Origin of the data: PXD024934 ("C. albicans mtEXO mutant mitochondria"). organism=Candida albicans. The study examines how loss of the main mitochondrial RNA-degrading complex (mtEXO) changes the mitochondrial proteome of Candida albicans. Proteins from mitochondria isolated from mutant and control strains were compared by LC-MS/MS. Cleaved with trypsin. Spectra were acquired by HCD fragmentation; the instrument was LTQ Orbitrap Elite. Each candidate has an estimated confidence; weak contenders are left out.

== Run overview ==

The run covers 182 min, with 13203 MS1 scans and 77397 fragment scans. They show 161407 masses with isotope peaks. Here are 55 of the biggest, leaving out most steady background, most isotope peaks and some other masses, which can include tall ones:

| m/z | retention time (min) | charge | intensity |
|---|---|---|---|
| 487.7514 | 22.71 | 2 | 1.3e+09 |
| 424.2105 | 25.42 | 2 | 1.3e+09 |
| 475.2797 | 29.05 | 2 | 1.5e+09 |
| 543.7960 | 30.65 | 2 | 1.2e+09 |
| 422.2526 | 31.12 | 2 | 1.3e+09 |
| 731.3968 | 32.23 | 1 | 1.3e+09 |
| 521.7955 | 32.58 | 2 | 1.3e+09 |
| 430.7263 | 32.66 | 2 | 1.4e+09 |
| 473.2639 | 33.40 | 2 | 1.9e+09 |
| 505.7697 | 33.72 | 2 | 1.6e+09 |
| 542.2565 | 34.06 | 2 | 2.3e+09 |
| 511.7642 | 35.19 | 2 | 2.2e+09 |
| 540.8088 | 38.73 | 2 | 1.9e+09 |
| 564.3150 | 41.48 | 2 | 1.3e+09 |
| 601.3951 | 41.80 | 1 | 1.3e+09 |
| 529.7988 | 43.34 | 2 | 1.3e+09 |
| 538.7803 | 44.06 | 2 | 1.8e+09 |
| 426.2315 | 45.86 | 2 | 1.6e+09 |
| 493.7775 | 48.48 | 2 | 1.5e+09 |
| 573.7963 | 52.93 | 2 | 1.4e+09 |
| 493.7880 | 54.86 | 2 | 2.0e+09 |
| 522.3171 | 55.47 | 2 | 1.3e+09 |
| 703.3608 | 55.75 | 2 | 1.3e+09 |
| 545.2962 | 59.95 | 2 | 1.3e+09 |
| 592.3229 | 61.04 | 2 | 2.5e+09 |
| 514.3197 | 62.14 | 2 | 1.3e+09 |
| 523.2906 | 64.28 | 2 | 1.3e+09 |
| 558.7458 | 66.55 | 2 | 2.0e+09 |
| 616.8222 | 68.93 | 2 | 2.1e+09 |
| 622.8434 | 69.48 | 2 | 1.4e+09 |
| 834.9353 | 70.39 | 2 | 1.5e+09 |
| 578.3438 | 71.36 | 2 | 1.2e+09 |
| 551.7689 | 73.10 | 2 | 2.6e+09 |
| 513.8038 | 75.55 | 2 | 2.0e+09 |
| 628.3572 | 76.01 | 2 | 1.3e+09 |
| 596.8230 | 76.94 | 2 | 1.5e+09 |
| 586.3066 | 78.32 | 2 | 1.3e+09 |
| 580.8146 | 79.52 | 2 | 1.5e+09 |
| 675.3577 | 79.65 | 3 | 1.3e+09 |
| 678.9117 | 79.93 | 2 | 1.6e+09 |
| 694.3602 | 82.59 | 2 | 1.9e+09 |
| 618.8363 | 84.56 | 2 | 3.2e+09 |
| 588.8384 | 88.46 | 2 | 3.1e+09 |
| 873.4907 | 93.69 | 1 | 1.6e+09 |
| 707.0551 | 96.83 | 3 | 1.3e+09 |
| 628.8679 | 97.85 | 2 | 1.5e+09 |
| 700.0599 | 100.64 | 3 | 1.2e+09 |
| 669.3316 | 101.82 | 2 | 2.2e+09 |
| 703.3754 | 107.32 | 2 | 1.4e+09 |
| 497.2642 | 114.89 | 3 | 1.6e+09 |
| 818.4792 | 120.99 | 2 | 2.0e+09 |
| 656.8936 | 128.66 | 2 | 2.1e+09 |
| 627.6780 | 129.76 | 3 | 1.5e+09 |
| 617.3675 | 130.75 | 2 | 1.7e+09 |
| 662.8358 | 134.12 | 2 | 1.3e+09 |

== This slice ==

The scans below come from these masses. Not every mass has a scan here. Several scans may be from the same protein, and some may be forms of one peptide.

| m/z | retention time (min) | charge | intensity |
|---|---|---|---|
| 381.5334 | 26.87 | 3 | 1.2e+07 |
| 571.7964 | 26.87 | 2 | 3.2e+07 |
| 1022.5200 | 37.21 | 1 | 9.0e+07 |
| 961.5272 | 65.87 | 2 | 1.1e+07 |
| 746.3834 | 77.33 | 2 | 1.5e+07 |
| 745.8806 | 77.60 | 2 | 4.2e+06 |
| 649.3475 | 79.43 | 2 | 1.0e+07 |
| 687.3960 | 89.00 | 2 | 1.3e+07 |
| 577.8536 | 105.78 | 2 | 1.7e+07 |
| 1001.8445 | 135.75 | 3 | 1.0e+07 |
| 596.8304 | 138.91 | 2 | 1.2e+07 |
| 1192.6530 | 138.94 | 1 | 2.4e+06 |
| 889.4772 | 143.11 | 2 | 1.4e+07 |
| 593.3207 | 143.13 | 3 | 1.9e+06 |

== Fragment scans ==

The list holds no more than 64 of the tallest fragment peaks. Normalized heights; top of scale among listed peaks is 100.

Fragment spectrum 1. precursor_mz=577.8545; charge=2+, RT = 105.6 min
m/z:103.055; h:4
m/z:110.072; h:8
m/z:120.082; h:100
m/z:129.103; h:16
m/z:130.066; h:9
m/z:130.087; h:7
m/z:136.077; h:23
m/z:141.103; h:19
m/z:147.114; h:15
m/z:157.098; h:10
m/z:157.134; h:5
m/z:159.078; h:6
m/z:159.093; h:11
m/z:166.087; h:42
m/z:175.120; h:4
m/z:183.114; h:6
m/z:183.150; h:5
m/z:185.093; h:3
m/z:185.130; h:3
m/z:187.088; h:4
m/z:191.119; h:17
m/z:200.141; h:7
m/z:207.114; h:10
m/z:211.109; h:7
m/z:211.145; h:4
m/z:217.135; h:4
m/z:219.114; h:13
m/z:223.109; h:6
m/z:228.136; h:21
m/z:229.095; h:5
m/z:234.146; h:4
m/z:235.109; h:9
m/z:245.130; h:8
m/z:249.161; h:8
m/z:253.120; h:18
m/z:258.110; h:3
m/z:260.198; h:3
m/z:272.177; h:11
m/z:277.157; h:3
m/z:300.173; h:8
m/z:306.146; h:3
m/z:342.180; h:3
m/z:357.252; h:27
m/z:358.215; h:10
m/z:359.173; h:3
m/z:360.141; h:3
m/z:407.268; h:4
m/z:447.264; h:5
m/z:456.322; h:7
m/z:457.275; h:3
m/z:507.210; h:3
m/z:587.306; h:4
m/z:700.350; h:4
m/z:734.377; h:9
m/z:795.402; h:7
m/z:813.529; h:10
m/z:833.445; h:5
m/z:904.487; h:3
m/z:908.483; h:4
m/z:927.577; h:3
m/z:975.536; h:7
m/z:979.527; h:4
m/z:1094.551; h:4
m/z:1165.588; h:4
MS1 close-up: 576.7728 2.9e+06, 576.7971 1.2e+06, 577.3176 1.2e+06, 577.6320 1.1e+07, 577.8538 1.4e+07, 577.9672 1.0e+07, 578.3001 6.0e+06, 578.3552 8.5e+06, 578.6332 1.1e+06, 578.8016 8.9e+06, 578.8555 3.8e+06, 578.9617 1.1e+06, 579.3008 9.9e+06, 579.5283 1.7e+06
Interpretation: INNPFIVPLK
P(correct): 0.99
Protein: non-specific serine/threonine protein kinase (YPK1, Q59QB9)
Peak identities:
mz,ion
120.082,immonium F
357.252,y(3)
228.136,b(2)
129.103,y(1)-H2O
147.114,y(1)
358.215,PFI internal
813.529,y(7)
456.322,y(4)
130.087,y(1)-NH3
200.141,a(2)
211.109,b(2)-NH3
407.268,y(7)²⁺
342.180,b(3)
359.173,NPF internal
260.198,y(2)
927.577,y(8)
Apparently also in the isolation window: KVTEEFVASF [z=2] - y(1) 166.087, y(2) 253.120, b(5) 587.306, b(6) 734.377, b(7) 833.445, b(8) 904.487

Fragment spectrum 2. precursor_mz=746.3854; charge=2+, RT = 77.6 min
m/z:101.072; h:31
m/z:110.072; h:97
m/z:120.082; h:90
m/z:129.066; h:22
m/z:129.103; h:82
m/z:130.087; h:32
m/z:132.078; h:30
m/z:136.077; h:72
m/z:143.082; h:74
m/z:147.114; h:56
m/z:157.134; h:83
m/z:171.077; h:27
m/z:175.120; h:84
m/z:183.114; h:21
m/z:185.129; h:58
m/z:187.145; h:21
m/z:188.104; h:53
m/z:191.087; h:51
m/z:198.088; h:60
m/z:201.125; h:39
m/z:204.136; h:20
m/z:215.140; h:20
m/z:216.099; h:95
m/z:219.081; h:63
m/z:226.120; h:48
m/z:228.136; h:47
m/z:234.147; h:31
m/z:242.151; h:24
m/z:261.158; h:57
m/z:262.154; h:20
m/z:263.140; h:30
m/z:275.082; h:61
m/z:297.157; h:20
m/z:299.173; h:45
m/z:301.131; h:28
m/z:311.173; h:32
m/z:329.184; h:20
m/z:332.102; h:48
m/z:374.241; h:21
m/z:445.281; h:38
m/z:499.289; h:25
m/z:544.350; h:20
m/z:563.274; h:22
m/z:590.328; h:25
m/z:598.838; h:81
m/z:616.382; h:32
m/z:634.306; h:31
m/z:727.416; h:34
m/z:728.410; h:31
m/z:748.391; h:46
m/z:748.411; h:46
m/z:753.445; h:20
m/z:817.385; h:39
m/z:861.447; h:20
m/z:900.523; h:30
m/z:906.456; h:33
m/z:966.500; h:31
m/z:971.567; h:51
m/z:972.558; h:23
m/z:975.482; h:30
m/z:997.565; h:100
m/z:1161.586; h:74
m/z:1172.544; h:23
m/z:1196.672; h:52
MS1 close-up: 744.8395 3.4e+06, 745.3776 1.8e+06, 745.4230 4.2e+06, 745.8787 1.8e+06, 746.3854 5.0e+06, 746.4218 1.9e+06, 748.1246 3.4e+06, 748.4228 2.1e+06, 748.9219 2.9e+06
Interpretation: NTISVNNLADDVSK with an M+2 precursor
P(correct): 0.99
Protein: non-specific serine/threonine protein kinase (YPK1, Q59QB9)
Peak identities:
mz,ion
216.099,b(2)
129.103,y(1)-H2O
1161.586,y(11)
198.088,b(2)-H2O
147.114,y(1)
188.104,a(2)
299.173,NLA internal
130.087,y(1)-NH3
311.173,b(3)-H2O
234.147,y(2)
634.306,y(6)
975.482,y(9)
563.274,y(5)
329.184,b(3)

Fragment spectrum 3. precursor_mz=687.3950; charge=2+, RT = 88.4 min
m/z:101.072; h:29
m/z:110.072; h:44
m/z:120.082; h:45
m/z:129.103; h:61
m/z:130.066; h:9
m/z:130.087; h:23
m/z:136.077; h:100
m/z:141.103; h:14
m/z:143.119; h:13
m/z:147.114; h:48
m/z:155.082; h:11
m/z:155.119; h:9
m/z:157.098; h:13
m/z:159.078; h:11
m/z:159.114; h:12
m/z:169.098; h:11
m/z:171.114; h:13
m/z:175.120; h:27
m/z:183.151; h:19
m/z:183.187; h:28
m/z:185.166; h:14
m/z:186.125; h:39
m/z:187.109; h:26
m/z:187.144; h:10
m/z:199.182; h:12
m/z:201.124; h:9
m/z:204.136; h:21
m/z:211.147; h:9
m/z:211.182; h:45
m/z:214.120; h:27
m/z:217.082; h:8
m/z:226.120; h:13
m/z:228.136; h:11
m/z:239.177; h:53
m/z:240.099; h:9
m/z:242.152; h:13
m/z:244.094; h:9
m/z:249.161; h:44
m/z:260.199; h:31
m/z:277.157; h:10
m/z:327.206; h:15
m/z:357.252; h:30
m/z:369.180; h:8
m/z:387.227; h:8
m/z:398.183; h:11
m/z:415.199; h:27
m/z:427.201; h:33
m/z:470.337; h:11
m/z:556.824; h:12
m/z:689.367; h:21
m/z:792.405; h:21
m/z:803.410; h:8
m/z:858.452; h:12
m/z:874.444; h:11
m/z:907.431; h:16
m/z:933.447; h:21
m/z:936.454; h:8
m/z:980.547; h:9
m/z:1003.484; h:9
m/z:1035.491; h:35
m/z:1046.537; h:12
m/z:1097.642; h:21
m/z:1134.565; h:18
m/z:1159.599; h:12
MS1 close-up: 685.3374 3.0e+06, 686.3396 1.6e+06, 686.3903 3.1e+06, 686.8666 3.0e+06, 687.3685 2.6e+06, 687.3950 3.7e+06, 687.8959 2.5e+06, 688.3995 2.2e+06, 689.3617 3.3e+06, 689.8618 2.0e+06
Interpretation: IYGSQNIQLPIK
P(correct): 0.90
Protein: non-specific serine/threonine protein kinase (YPK1, Q59QB9)
Peak identities:
mz,ion
136.077,immonium Y
129.103,y(1)-H2O
147.114,y(1)
249.161,a(2)
260.199,y(2)
357.252,y(3)
101.072,immonium Q
130.087,y(1)-NH3
1097.642,y(10)
470.337,y(4)
277.157,b(2)

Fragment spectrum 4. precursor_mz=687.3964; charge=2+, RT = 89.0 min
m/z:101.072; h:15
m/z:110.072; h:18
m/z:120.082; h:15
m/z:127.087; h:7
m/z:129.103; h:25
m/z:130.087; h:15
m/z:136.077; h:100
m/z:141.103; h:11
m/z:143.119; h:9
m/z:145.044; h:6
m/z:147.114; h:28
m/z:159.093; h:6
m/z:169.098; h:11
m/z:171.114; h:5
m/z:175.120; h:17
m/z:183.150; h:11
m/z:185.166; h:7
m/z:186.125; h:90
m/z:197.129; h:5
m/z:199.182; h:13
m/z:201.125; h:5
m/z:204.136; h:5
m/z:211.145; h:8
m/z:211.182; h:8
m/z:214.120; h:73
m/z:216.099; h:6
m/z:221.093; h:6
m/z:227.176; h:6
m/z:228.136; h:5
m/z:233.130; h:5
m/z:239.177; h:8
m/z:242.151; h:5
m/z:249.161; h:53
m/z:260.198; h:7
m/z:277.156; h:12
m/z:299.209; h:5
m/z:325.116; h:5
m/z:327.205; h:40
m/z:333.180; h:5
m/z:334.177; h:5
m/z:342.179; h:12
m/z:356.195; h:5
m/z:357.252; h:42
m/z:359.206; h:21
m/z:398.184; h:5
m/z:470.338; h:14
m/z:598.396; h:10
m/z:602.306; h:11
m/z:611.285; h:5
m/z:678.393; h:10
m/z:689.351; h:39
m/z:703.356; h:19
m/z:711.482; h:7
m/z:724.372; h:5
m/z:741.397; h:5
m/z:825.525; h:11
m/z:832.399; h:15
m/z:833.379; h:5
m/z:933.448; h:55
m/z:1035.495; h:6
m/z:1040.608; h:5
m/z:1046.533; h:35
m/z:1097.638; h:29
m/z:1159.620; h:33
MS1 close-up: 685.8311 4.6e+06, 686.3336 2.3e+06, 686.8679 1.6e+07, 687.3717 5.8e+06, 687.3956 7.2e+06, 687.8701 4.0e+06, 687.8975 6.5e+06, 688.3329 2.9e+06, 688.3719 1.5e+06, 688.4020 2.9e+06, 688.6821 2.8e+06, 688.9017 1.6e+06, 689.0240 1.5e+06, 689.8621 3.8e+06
The same precursor as scan 3. Recurring here: that scan's b(2), y(1), y(2), y(3), y(4) and y(10).
Interpretation: IYGSQNIQLPIK
P(correct): 0.99
Protein: non-specific serine/threonine protein kinase (YPK1, Q59QB9)
Peak identities:
mz,ion
136.077,immonium Y
249.161,a(2)
357.252,y(3)
1097.638,y(10)
147.114,y(1)
129.103,y(1)-H2O
101.072,immonium Q
130.087,y(1)-NH3
470.338,y(4)
277.156,b(2)
825.525,y(7)
678.393,prec-H2O²⁺
598.396,y(5)
260.198,y(2)
711.482,y(6)
356.195,QNI internal
1040.608,y(9)
334.177,b(3)
Apparently also in the isolation window: NVLITETGWPSR [z=2] - y(1) 175.120, b(2) 214.120, b(3) 327.205, y(3) 359.206, y(5) 602.306, y(6) 703.356, y(7) 832.399, y(8) 933.448, y(9) 1046.533, y(10) 1159.620

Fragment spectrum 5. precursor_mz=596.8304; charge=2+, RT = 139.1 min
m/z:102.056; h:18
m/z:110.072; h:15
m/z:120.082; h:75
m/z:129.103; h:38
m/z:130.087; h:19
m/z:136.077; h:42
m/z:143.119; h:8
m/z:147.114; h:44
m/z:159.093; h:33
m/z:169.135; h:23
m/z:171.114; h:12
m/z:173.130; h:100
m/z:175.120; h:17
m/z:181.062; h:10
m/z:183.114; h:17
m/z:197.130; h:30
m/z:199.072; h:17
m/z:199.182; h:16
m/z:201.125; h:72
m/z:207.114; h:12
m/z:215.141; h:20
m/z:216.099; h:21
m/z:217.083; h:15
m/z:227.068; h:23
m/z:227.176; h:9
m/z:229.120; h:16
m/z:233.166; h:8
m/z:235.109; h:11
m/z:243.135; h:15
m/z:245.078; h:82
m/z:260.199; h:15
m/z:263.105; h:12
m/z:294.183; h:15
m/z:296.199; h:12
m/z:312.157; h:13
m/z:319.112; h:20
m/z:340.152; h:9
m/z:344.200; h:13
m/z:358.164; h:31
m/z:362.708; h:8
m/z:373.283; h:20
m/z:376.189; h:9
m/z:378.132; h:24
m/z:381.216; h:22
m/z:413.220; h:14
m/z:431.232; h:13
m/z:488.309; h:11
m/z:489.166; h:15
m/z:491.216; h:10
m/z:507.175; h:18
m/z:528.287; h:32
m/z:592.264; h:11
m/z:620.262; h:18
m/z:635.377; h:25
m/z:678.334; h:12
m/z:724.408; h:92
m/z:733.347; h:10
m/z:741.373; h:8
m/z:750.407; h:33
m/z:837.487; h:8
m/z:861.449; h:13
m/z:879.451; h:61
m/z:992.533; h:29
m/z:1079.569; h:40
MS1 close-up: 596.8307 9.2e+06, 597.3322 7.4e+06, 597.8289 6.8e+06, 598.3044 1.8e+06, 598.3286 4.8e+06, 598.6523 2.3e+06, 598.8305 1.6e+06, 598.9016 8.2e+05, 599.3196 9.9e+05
Interpretation: LSIEDFDLLK
P(correct): 0.99
Protein: non-specific serine/threonine protein kinase (YPK1, Q59QB9)
Peak identities:
mz,ion
173.130,a(2)
120.082,immonium F
201.125,b(2)
879.451,y(7)
147.114,y(1)
1079.569,y(9)
129.103,y(1)-H2O
750.407,y(6)
358.164,IED internal
992.533,y(8)
635.377,y(5)
378.132,DFD internal
373.283,y(3)
130.087,y(1)-NH3
102.056,immonium E
507.175,EDFD internal
183.114,b(2)-H2O
260.199,y(2)
296.199,b(3)-H2O
488.309,y(4)
491.216,DFDL internal
340.152,IED-H2O internal
376.189,FDL internal

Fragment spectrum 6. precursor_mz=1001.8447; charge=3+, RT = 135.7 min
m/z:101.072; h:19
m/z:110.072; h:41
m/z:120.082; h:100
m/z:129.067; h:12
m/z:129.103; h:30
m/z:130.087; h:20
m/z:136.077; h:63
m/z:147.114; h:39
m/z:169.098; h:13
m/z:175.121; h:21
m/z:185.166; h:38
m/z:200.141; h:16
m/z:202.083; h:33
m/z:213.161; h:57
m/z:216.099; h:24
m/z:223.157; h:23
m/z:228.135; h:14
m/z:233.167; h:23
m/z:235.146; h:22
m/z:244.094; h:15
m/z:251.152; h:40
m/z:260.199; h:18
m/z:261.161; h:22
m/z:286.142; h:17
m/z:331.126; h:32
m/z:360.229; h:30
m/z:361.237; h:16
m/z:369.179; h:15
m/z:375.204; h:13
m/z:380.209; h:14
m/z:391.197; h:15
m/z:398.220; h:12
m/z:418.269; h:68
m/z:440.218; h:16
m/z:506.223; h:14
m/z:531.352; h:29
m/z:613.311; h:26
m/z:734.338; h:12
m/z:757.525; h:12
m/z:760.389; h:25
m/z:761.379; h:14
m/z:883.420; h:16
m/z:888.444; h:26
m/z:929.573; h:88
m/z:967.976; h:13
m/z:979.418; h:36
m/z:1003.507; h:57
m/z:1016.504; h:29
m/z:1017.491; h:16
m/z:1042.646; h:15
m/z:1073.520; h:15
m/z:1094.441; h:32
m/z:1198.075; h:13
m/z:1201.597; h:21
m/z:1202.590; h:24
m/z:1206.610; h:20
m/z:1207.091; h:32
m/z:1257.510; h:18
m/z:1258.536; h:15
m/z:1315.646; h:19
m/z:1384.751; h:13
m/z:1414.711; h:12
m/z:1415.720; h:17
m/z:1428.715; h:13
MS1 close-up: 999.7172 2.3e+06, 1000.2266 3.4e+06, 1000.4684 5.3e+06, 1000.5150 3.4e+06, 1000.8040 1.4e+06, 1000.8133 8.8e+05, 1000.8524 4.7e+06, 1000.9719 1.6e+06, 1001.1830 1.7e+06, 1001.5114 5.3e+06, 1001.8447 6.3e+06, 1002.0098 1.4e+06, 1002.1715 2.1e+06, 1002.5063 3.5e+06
Interpretation: HLFTNFQQGQGTGSDGGNNIGDLLIGTIK with an M+1 precursor
P(correct): 0.95
Protein: non-specific serine/threonine protein kinase (YPK1, Q59QB9)
Peak identities:
mz,ion
120.082,immonium F
929.573,y(9)
418.269,y(4)
110.072,immonium H
251.152,b(2)
147.114,y(1)
129.103,y(1)-H2O
531.352,y(5)
1016.504,b(8)
613.311,b(5)
888.444,b(7)
760.389,b(6)
216.099,TN internal
1202.590,b(10) 13C
223.157,a(2)
233.167,LF-CO internal
261.161,LF internal
1201.597,b(10)
130.087,y(1)-NH3
101.072,immonium Q
260.199,y(2)
286.142,IGD internal
200.141,NI-CO internal
1042.646,y(10)
1073.520,b(9)
228.135,NI internal
380.209,b(3)-H2O
1428.715,b(28)²⁺
757.525,y(7)
398.220,b(3)

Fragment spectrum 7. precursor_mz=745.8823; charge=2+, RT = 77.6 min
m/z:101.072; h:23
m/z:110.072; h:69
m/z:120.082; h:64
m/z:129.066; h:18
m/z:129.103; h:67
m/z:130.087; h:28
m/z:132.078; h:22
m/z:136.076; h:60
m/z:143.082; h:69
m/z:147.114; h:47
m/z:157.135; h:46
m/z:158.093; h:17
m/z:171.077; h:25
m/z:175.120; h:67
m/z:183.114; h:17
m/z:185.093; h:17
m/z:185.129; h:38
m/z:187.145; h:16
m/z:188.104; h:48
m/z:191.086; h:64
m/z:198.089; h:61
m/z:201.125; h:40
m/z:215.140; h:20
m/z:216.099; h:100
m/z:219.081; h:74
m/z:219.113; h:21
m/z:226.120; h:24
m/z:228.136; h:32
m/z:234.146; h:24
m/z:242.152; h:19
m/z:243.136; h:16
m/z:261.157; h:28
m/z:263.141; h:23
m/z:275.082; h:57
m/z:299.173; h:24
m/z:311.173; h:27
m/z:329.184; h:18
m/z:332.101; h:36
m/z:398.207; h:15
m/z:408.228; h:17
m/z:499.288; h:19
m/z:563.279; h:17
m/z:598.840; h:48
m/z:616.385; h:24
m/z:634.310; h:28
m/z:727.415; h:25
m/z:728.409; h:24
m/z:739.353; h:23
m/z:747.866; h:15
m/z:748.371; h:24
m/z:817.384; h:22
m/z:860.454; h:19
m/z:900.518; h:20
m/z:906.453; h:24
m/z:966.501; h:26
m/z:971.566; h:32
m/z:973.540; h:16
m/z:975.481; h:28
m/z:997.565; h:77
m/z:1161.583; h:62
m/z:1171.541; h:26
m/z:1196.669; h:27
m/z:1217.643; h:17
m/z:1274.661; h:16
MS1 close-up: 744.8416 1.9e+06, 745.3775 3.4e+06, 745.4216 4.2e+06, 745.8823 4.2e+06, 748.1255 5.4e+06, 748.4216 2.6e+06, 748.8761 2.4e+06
Interpretation: NTISVNNLADDVSK with an M+1 precursor
P(correct): 0.90
Protein: non-specific serine/threonine protein kinase (YPK1, Q59QB9)
Peak identities:
mz,ion
216.099,b(2)
129.103,y(1)-H2O
1161.583,y(11)
198.089,b(2)-H2O
188.104,a(2)
147.114,y(1)
634.310,y(6)
130.087,y(1)-NH3
975.481,y(9)
311.173,b(3)-H2O
234.146,y(2)
299.173,NLA internal
329.184,b(3)
1274.661,y(12)
398.207,b(4)-H2O

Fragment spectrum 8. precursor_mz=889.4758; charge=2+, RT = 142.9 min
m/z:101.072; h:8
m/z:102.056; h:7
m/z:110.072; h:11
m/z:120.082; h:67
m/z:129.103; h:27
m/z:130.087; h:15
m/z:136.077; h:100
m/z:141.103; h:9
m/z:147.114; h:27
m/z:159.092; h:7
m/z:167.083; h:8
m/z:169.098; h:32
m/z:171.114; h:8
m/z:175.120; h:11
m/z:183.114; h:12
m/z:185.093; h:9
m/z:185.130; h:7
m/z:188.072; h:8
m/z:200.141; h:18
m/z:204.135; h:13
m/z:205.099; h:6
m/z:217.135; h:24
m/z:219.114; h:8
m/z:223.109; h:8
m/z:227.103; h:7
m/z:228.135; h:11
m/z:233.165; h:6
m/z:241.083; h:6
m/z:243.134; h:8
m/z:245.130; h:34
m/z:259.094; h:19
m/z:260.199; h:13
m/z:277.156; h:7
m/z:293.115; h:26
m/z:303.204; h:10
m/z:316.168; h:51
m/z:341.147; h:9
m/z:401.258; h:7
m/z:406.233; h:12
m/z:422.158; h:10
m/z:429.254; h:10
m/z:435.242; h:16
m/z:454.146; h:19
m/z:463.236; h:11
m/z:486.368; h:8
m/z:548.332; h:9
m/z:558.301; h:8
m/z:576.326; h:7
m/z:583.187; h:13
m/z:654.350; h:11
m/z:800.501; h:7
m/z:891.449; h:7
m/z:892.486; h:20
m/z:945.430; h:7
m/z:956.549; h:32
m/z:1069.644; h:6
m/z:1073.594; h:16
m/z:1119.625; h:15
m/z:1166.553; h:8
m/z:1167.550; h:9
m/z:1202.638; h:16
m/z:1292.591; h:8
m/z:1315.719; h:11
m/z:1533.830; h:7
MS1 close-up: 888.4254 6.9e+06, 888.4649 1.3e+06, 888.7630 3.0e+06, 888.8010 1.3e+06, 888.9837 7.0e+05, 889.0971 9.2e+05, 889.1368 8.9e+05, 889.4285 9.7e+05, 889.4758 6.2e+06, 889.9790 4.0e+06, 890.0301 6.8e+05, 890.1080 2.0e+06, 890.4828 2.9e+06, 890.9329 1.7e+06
Interpretation: FPAFLEGTDAQDLLIK
P(correct): 0.99
Protein: non-specific serine/threonine protein kinase (YPK1, Q59QB9)
Peak identities:
mz,ion
120.082,immonium F
316.168,b(3)
245.130,b(2)
147.114,y(1)
129.103,y(1)-H2O
217.135,a(2)
1073.594,y(10)
435.242,a(4)
1202.638,y(11)
130.087,y(1)-NH3
260.199,y(2)
1315.719,y(12)
463.236,b(4)
429.254,PAFL internal
548.332,a(5)
101.072,immonium Q
486.368,y(4)
1292.591,b(12)
558.301,PAFLE internal
1533.830,y(14)
102.056,immonium E
576.326,b(5)
800.501,y(7)

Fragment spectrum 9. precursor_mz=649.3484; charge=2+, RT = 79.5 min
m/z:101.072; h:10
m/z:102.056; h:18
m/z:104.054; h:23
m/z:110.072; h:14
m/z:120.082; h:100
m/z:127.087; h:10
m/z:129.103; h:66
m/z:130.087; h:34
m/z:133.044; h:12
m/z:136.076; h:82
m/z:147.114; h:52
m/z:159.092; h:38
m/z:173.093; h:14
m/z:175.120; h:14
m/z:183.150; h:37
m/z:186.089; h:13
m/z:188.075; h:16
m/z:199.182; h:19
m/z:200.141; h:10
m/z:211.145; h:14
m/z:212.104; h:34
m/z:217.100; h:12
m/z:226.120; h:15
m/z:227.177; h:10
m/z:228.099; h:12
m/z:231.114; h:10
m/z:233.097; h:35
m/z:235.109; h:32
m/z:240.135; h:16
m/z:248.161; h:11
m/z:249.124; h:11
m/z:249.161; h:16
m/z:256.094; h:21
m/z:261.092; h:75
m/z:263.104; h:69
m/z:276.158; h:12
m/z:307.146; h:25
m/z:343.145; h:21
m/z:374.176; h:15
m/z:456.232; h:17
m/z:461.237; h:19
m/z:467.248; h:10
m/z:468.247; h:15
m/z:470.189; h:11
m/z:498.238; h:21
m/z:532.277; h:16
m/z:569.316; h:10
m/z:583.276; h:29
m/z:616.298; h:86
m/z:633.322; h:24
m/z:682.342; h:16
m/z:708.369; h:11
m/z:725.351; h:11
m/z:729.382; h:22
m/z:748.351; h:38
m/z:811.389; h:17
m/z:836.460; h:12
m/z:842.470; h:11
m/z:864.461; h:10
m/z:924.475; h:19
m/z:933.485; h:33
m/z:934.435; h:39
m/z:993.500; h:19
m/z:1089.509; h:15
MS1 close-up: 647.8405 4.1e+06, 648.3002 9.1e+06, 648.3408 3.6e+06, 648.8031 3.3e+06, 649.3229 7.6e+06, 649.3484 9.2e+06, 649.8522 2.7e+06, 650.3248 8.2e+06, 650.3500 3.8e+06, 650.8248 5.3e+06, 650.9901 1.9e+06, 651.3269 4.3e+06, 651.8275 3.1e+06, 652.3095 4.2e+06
Interpretation: LPNMLIPENEK
P(correct): 0.99
Protein: non-specific serine/threonine protein kinase (YPK1, Q59QB9)
Peak identities:
mz,ion
616.298,y(5)
129.103,y(1)-H2O
147.114,y(1)
183.150,a(2)
130.087,y(1)-NH3
104.054,immonium M
729.382,y(6)
343.145,PNM internal
102.056,immonium E
456.232,b(4)
211.145,b(2)
276.158,y(2)
842.470,y(7)
470.189,PENE internal
569.316,b(5)

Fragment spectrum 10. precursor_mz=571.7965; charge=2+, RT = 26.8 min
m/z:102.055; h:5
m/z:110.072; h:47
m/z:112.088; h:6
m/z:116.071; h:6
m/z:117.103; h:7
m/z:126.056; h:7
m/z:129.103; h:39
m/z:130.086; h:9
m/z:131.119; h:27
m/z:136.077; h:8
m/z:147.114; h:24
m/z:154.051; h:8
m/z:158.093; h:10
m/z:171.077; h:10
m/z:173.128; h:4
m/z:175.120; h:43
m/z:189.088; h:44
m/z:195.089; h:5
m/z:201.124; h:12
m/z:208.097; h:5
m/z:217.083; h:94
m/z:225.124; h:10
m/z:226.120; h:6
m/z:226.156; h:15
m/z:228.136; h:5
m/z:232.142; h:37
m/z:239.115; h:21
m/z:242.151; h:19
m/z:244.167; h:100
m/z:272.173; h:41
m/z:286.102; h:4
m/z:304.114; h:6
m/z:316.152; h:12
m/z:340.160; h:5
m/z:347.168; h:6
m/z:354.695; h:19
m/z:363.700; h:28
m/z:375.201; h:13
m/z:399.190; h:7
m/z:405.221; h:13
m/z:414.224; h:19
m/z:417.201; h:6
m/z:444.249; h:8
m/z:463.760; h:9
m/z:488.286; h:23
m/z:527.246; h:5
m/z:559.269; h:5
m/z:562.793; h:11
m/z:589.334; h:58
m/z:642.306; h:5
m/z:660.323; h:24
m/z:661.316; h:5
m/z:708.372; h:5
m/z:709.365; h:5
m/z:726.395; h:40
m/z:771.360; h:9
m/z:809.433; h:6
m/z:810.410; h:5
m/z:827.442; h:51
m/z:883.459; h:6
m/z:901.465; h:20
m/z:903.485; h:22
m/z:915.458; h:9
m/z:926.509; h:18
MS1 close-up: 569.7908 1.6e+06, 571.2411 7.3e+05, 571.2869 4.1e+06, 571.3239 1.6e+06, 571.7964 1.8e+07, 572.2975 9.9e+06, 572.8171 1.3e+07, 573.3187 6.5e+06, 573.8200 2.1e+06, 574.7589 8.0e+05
Interpretation: SEVTHTLAER
P(correct): 0.99
Protein: non-specific serine/threonine protein kinase (YPK1, Q59QB9)
Peak identities:
mz,ion
217.083,b(2)
589.334,y(5)
827.442,y(7)
110.072,immonium H
189.088,a(2)
175.120,y(1)
726.395,y(6)
363.700,y(6)²⁺
488.286,y(4)
239.115,TH internal
414.224,y(7)²⁺
354.695,y(6)-H2O²⁺
926.509,y(8)
405.221,y(7)-H2O²⁺
375.201,y(3)
316.152,b(3)
201.124,VT internal
562.793,prec-H2O²⁺
158.093,y(1)-NH3
463.760,y(8)²⁺
399.190,b(4)-H2O
417.201,b(4)
112.088,immonium R-NH3
809.433,y(7)-H2O
709.365,y(6)-NH3
102.055,immonium E
810.410,y(7)-NH3
173.128,VT-CO internal

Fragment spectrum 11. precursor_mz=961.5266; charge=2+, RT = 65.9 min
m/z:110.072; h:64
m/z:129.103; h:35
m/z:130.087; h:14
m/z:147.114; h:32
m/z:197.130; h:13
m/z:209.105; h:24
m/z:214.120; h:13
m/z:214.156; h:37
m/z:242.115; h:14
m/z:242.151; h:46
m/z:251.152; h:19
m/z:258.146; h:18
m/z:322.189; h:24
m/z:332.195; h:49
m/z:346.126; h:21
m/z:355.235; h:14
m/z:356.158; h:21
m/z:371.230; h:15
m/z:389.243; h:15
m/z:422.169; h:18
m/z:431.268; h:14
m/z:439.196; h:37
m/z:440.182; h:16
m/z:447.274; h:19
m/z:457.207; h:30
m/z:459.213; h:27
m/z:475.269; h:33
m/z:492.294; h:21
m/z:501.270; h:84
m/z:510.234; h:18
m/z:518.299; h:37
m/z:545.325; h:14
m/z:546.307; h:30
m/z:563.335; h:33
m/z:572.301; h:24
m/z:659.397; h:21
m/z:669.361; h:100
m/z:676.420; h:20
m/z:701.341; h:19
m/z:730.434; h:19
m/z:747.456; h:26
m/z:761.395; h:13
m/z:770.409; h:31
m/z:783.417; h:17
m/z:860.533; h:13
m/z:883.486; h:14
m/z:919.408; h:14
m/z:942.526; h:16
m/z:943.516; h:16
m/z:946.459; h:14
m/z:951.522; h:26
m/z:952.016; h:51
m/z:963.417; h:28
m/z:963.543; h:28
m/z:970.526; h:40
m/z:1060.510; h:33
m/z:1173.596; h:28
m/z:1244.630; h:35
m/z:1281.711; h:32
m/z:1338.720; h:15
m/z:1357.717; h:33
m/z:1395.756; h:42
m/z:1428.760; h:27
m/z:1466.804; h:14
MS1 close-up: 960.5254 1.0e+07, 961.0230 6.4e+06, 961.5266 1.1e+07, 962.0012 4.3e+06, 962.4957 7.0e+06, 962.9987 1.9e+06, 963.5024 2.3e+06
Interpretation: QILHALAINANNESVGQK with an M+2 precursor
P(correct): 0.99
Protein: non-specific serine/threonine protein kinase (YPK1, Q59QB9)
Peak identities:
mz,ion
501.270,y(5)-NH3
110.072,immonium H
952.016,prec-NH3²⁺
332.195,y(3)
242.151,b(2)
214.156,a(2)
518.299,y(5)
1244.630,y(12)
129.103,y(1)-H2O
1060.510,y(10)
1357.717,y(13)
475.269,b(4)-NH3
563.335,b(5)
147.114,y(1)
546.307,b(5)-NH3
1173.596,y(11)
1428.760,y(14)
951.522,prec-H2O²⁺
747.456,b(7)
322.189,LHA internal
209.105,HA internal
659.397,b(6)-NH3
492.294,b(4)
676.420,b(6)
730.434,b(7)-NH3
251.152,LH internal
258.146,y(2)-NH3
783.417,y(15)²⁺
431.268,y(4)
355.235,b(3)
130.087,y(1)-NH3
545.325,b(5)-H2O
946.459,y(9)
761.395,y(7)
860.533,b(8)

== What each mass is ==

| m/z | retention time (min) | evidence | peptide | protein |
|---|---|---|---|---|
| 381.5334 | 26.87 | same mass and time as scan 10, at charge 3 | SEVTHTLAER | YPK1 |
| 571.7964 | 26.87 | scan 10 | SEVTHTLAER | YPK1 |
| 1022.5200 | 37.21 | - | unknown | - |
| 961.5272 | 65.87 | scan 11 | QILHALAINANNESVGQK with an M+2 precursor | YPK1 |
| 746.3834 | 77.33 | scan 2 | NTISVNNLADDVSK with an M+2 precursor | YPK1 |
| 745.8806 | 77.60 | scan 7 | NTISVNNLADDVSK with an M+1 precursor | YPK1 |
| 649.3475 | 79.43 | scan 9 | LPNMLIPENEK | YPK1 |
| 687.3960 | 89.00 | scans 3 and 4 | IYGSQNIQLPIK | YPK1 |
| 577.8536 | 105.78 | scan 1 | INNPFIVPLK | YPK1 |
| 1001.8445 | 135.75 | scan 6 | HLFTNFQQGQGTGSDGGNNIGDLLIGTIK with an M+1 precursor | YPK1 |
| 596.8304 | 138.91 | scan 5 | LSIEDFDLLK | YPK1 |
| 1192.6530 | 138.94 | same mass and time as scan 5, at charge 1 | LSIEDFDLLK | YPK1 |
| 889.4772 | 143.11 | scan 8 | FPAFLEGTDAQDLLIK | YPK1 |
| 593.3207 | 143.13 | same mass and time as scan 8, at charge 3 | FPAFLEGTDAQDLLIK | YPK1 |

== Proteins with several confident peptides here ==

- Scans 1, 2, 3, 4, 5, 6, 7, 8, 9, 10 and 11: 9 peptides of non-specific serine/threonine protein kinase (YPK1, Q59QB9). These scans cover residues 64-77, 151-162, 168-185, 289-299, 304-332, 386-395, 431-440, 446-455 and 608-623 of its 712 residues.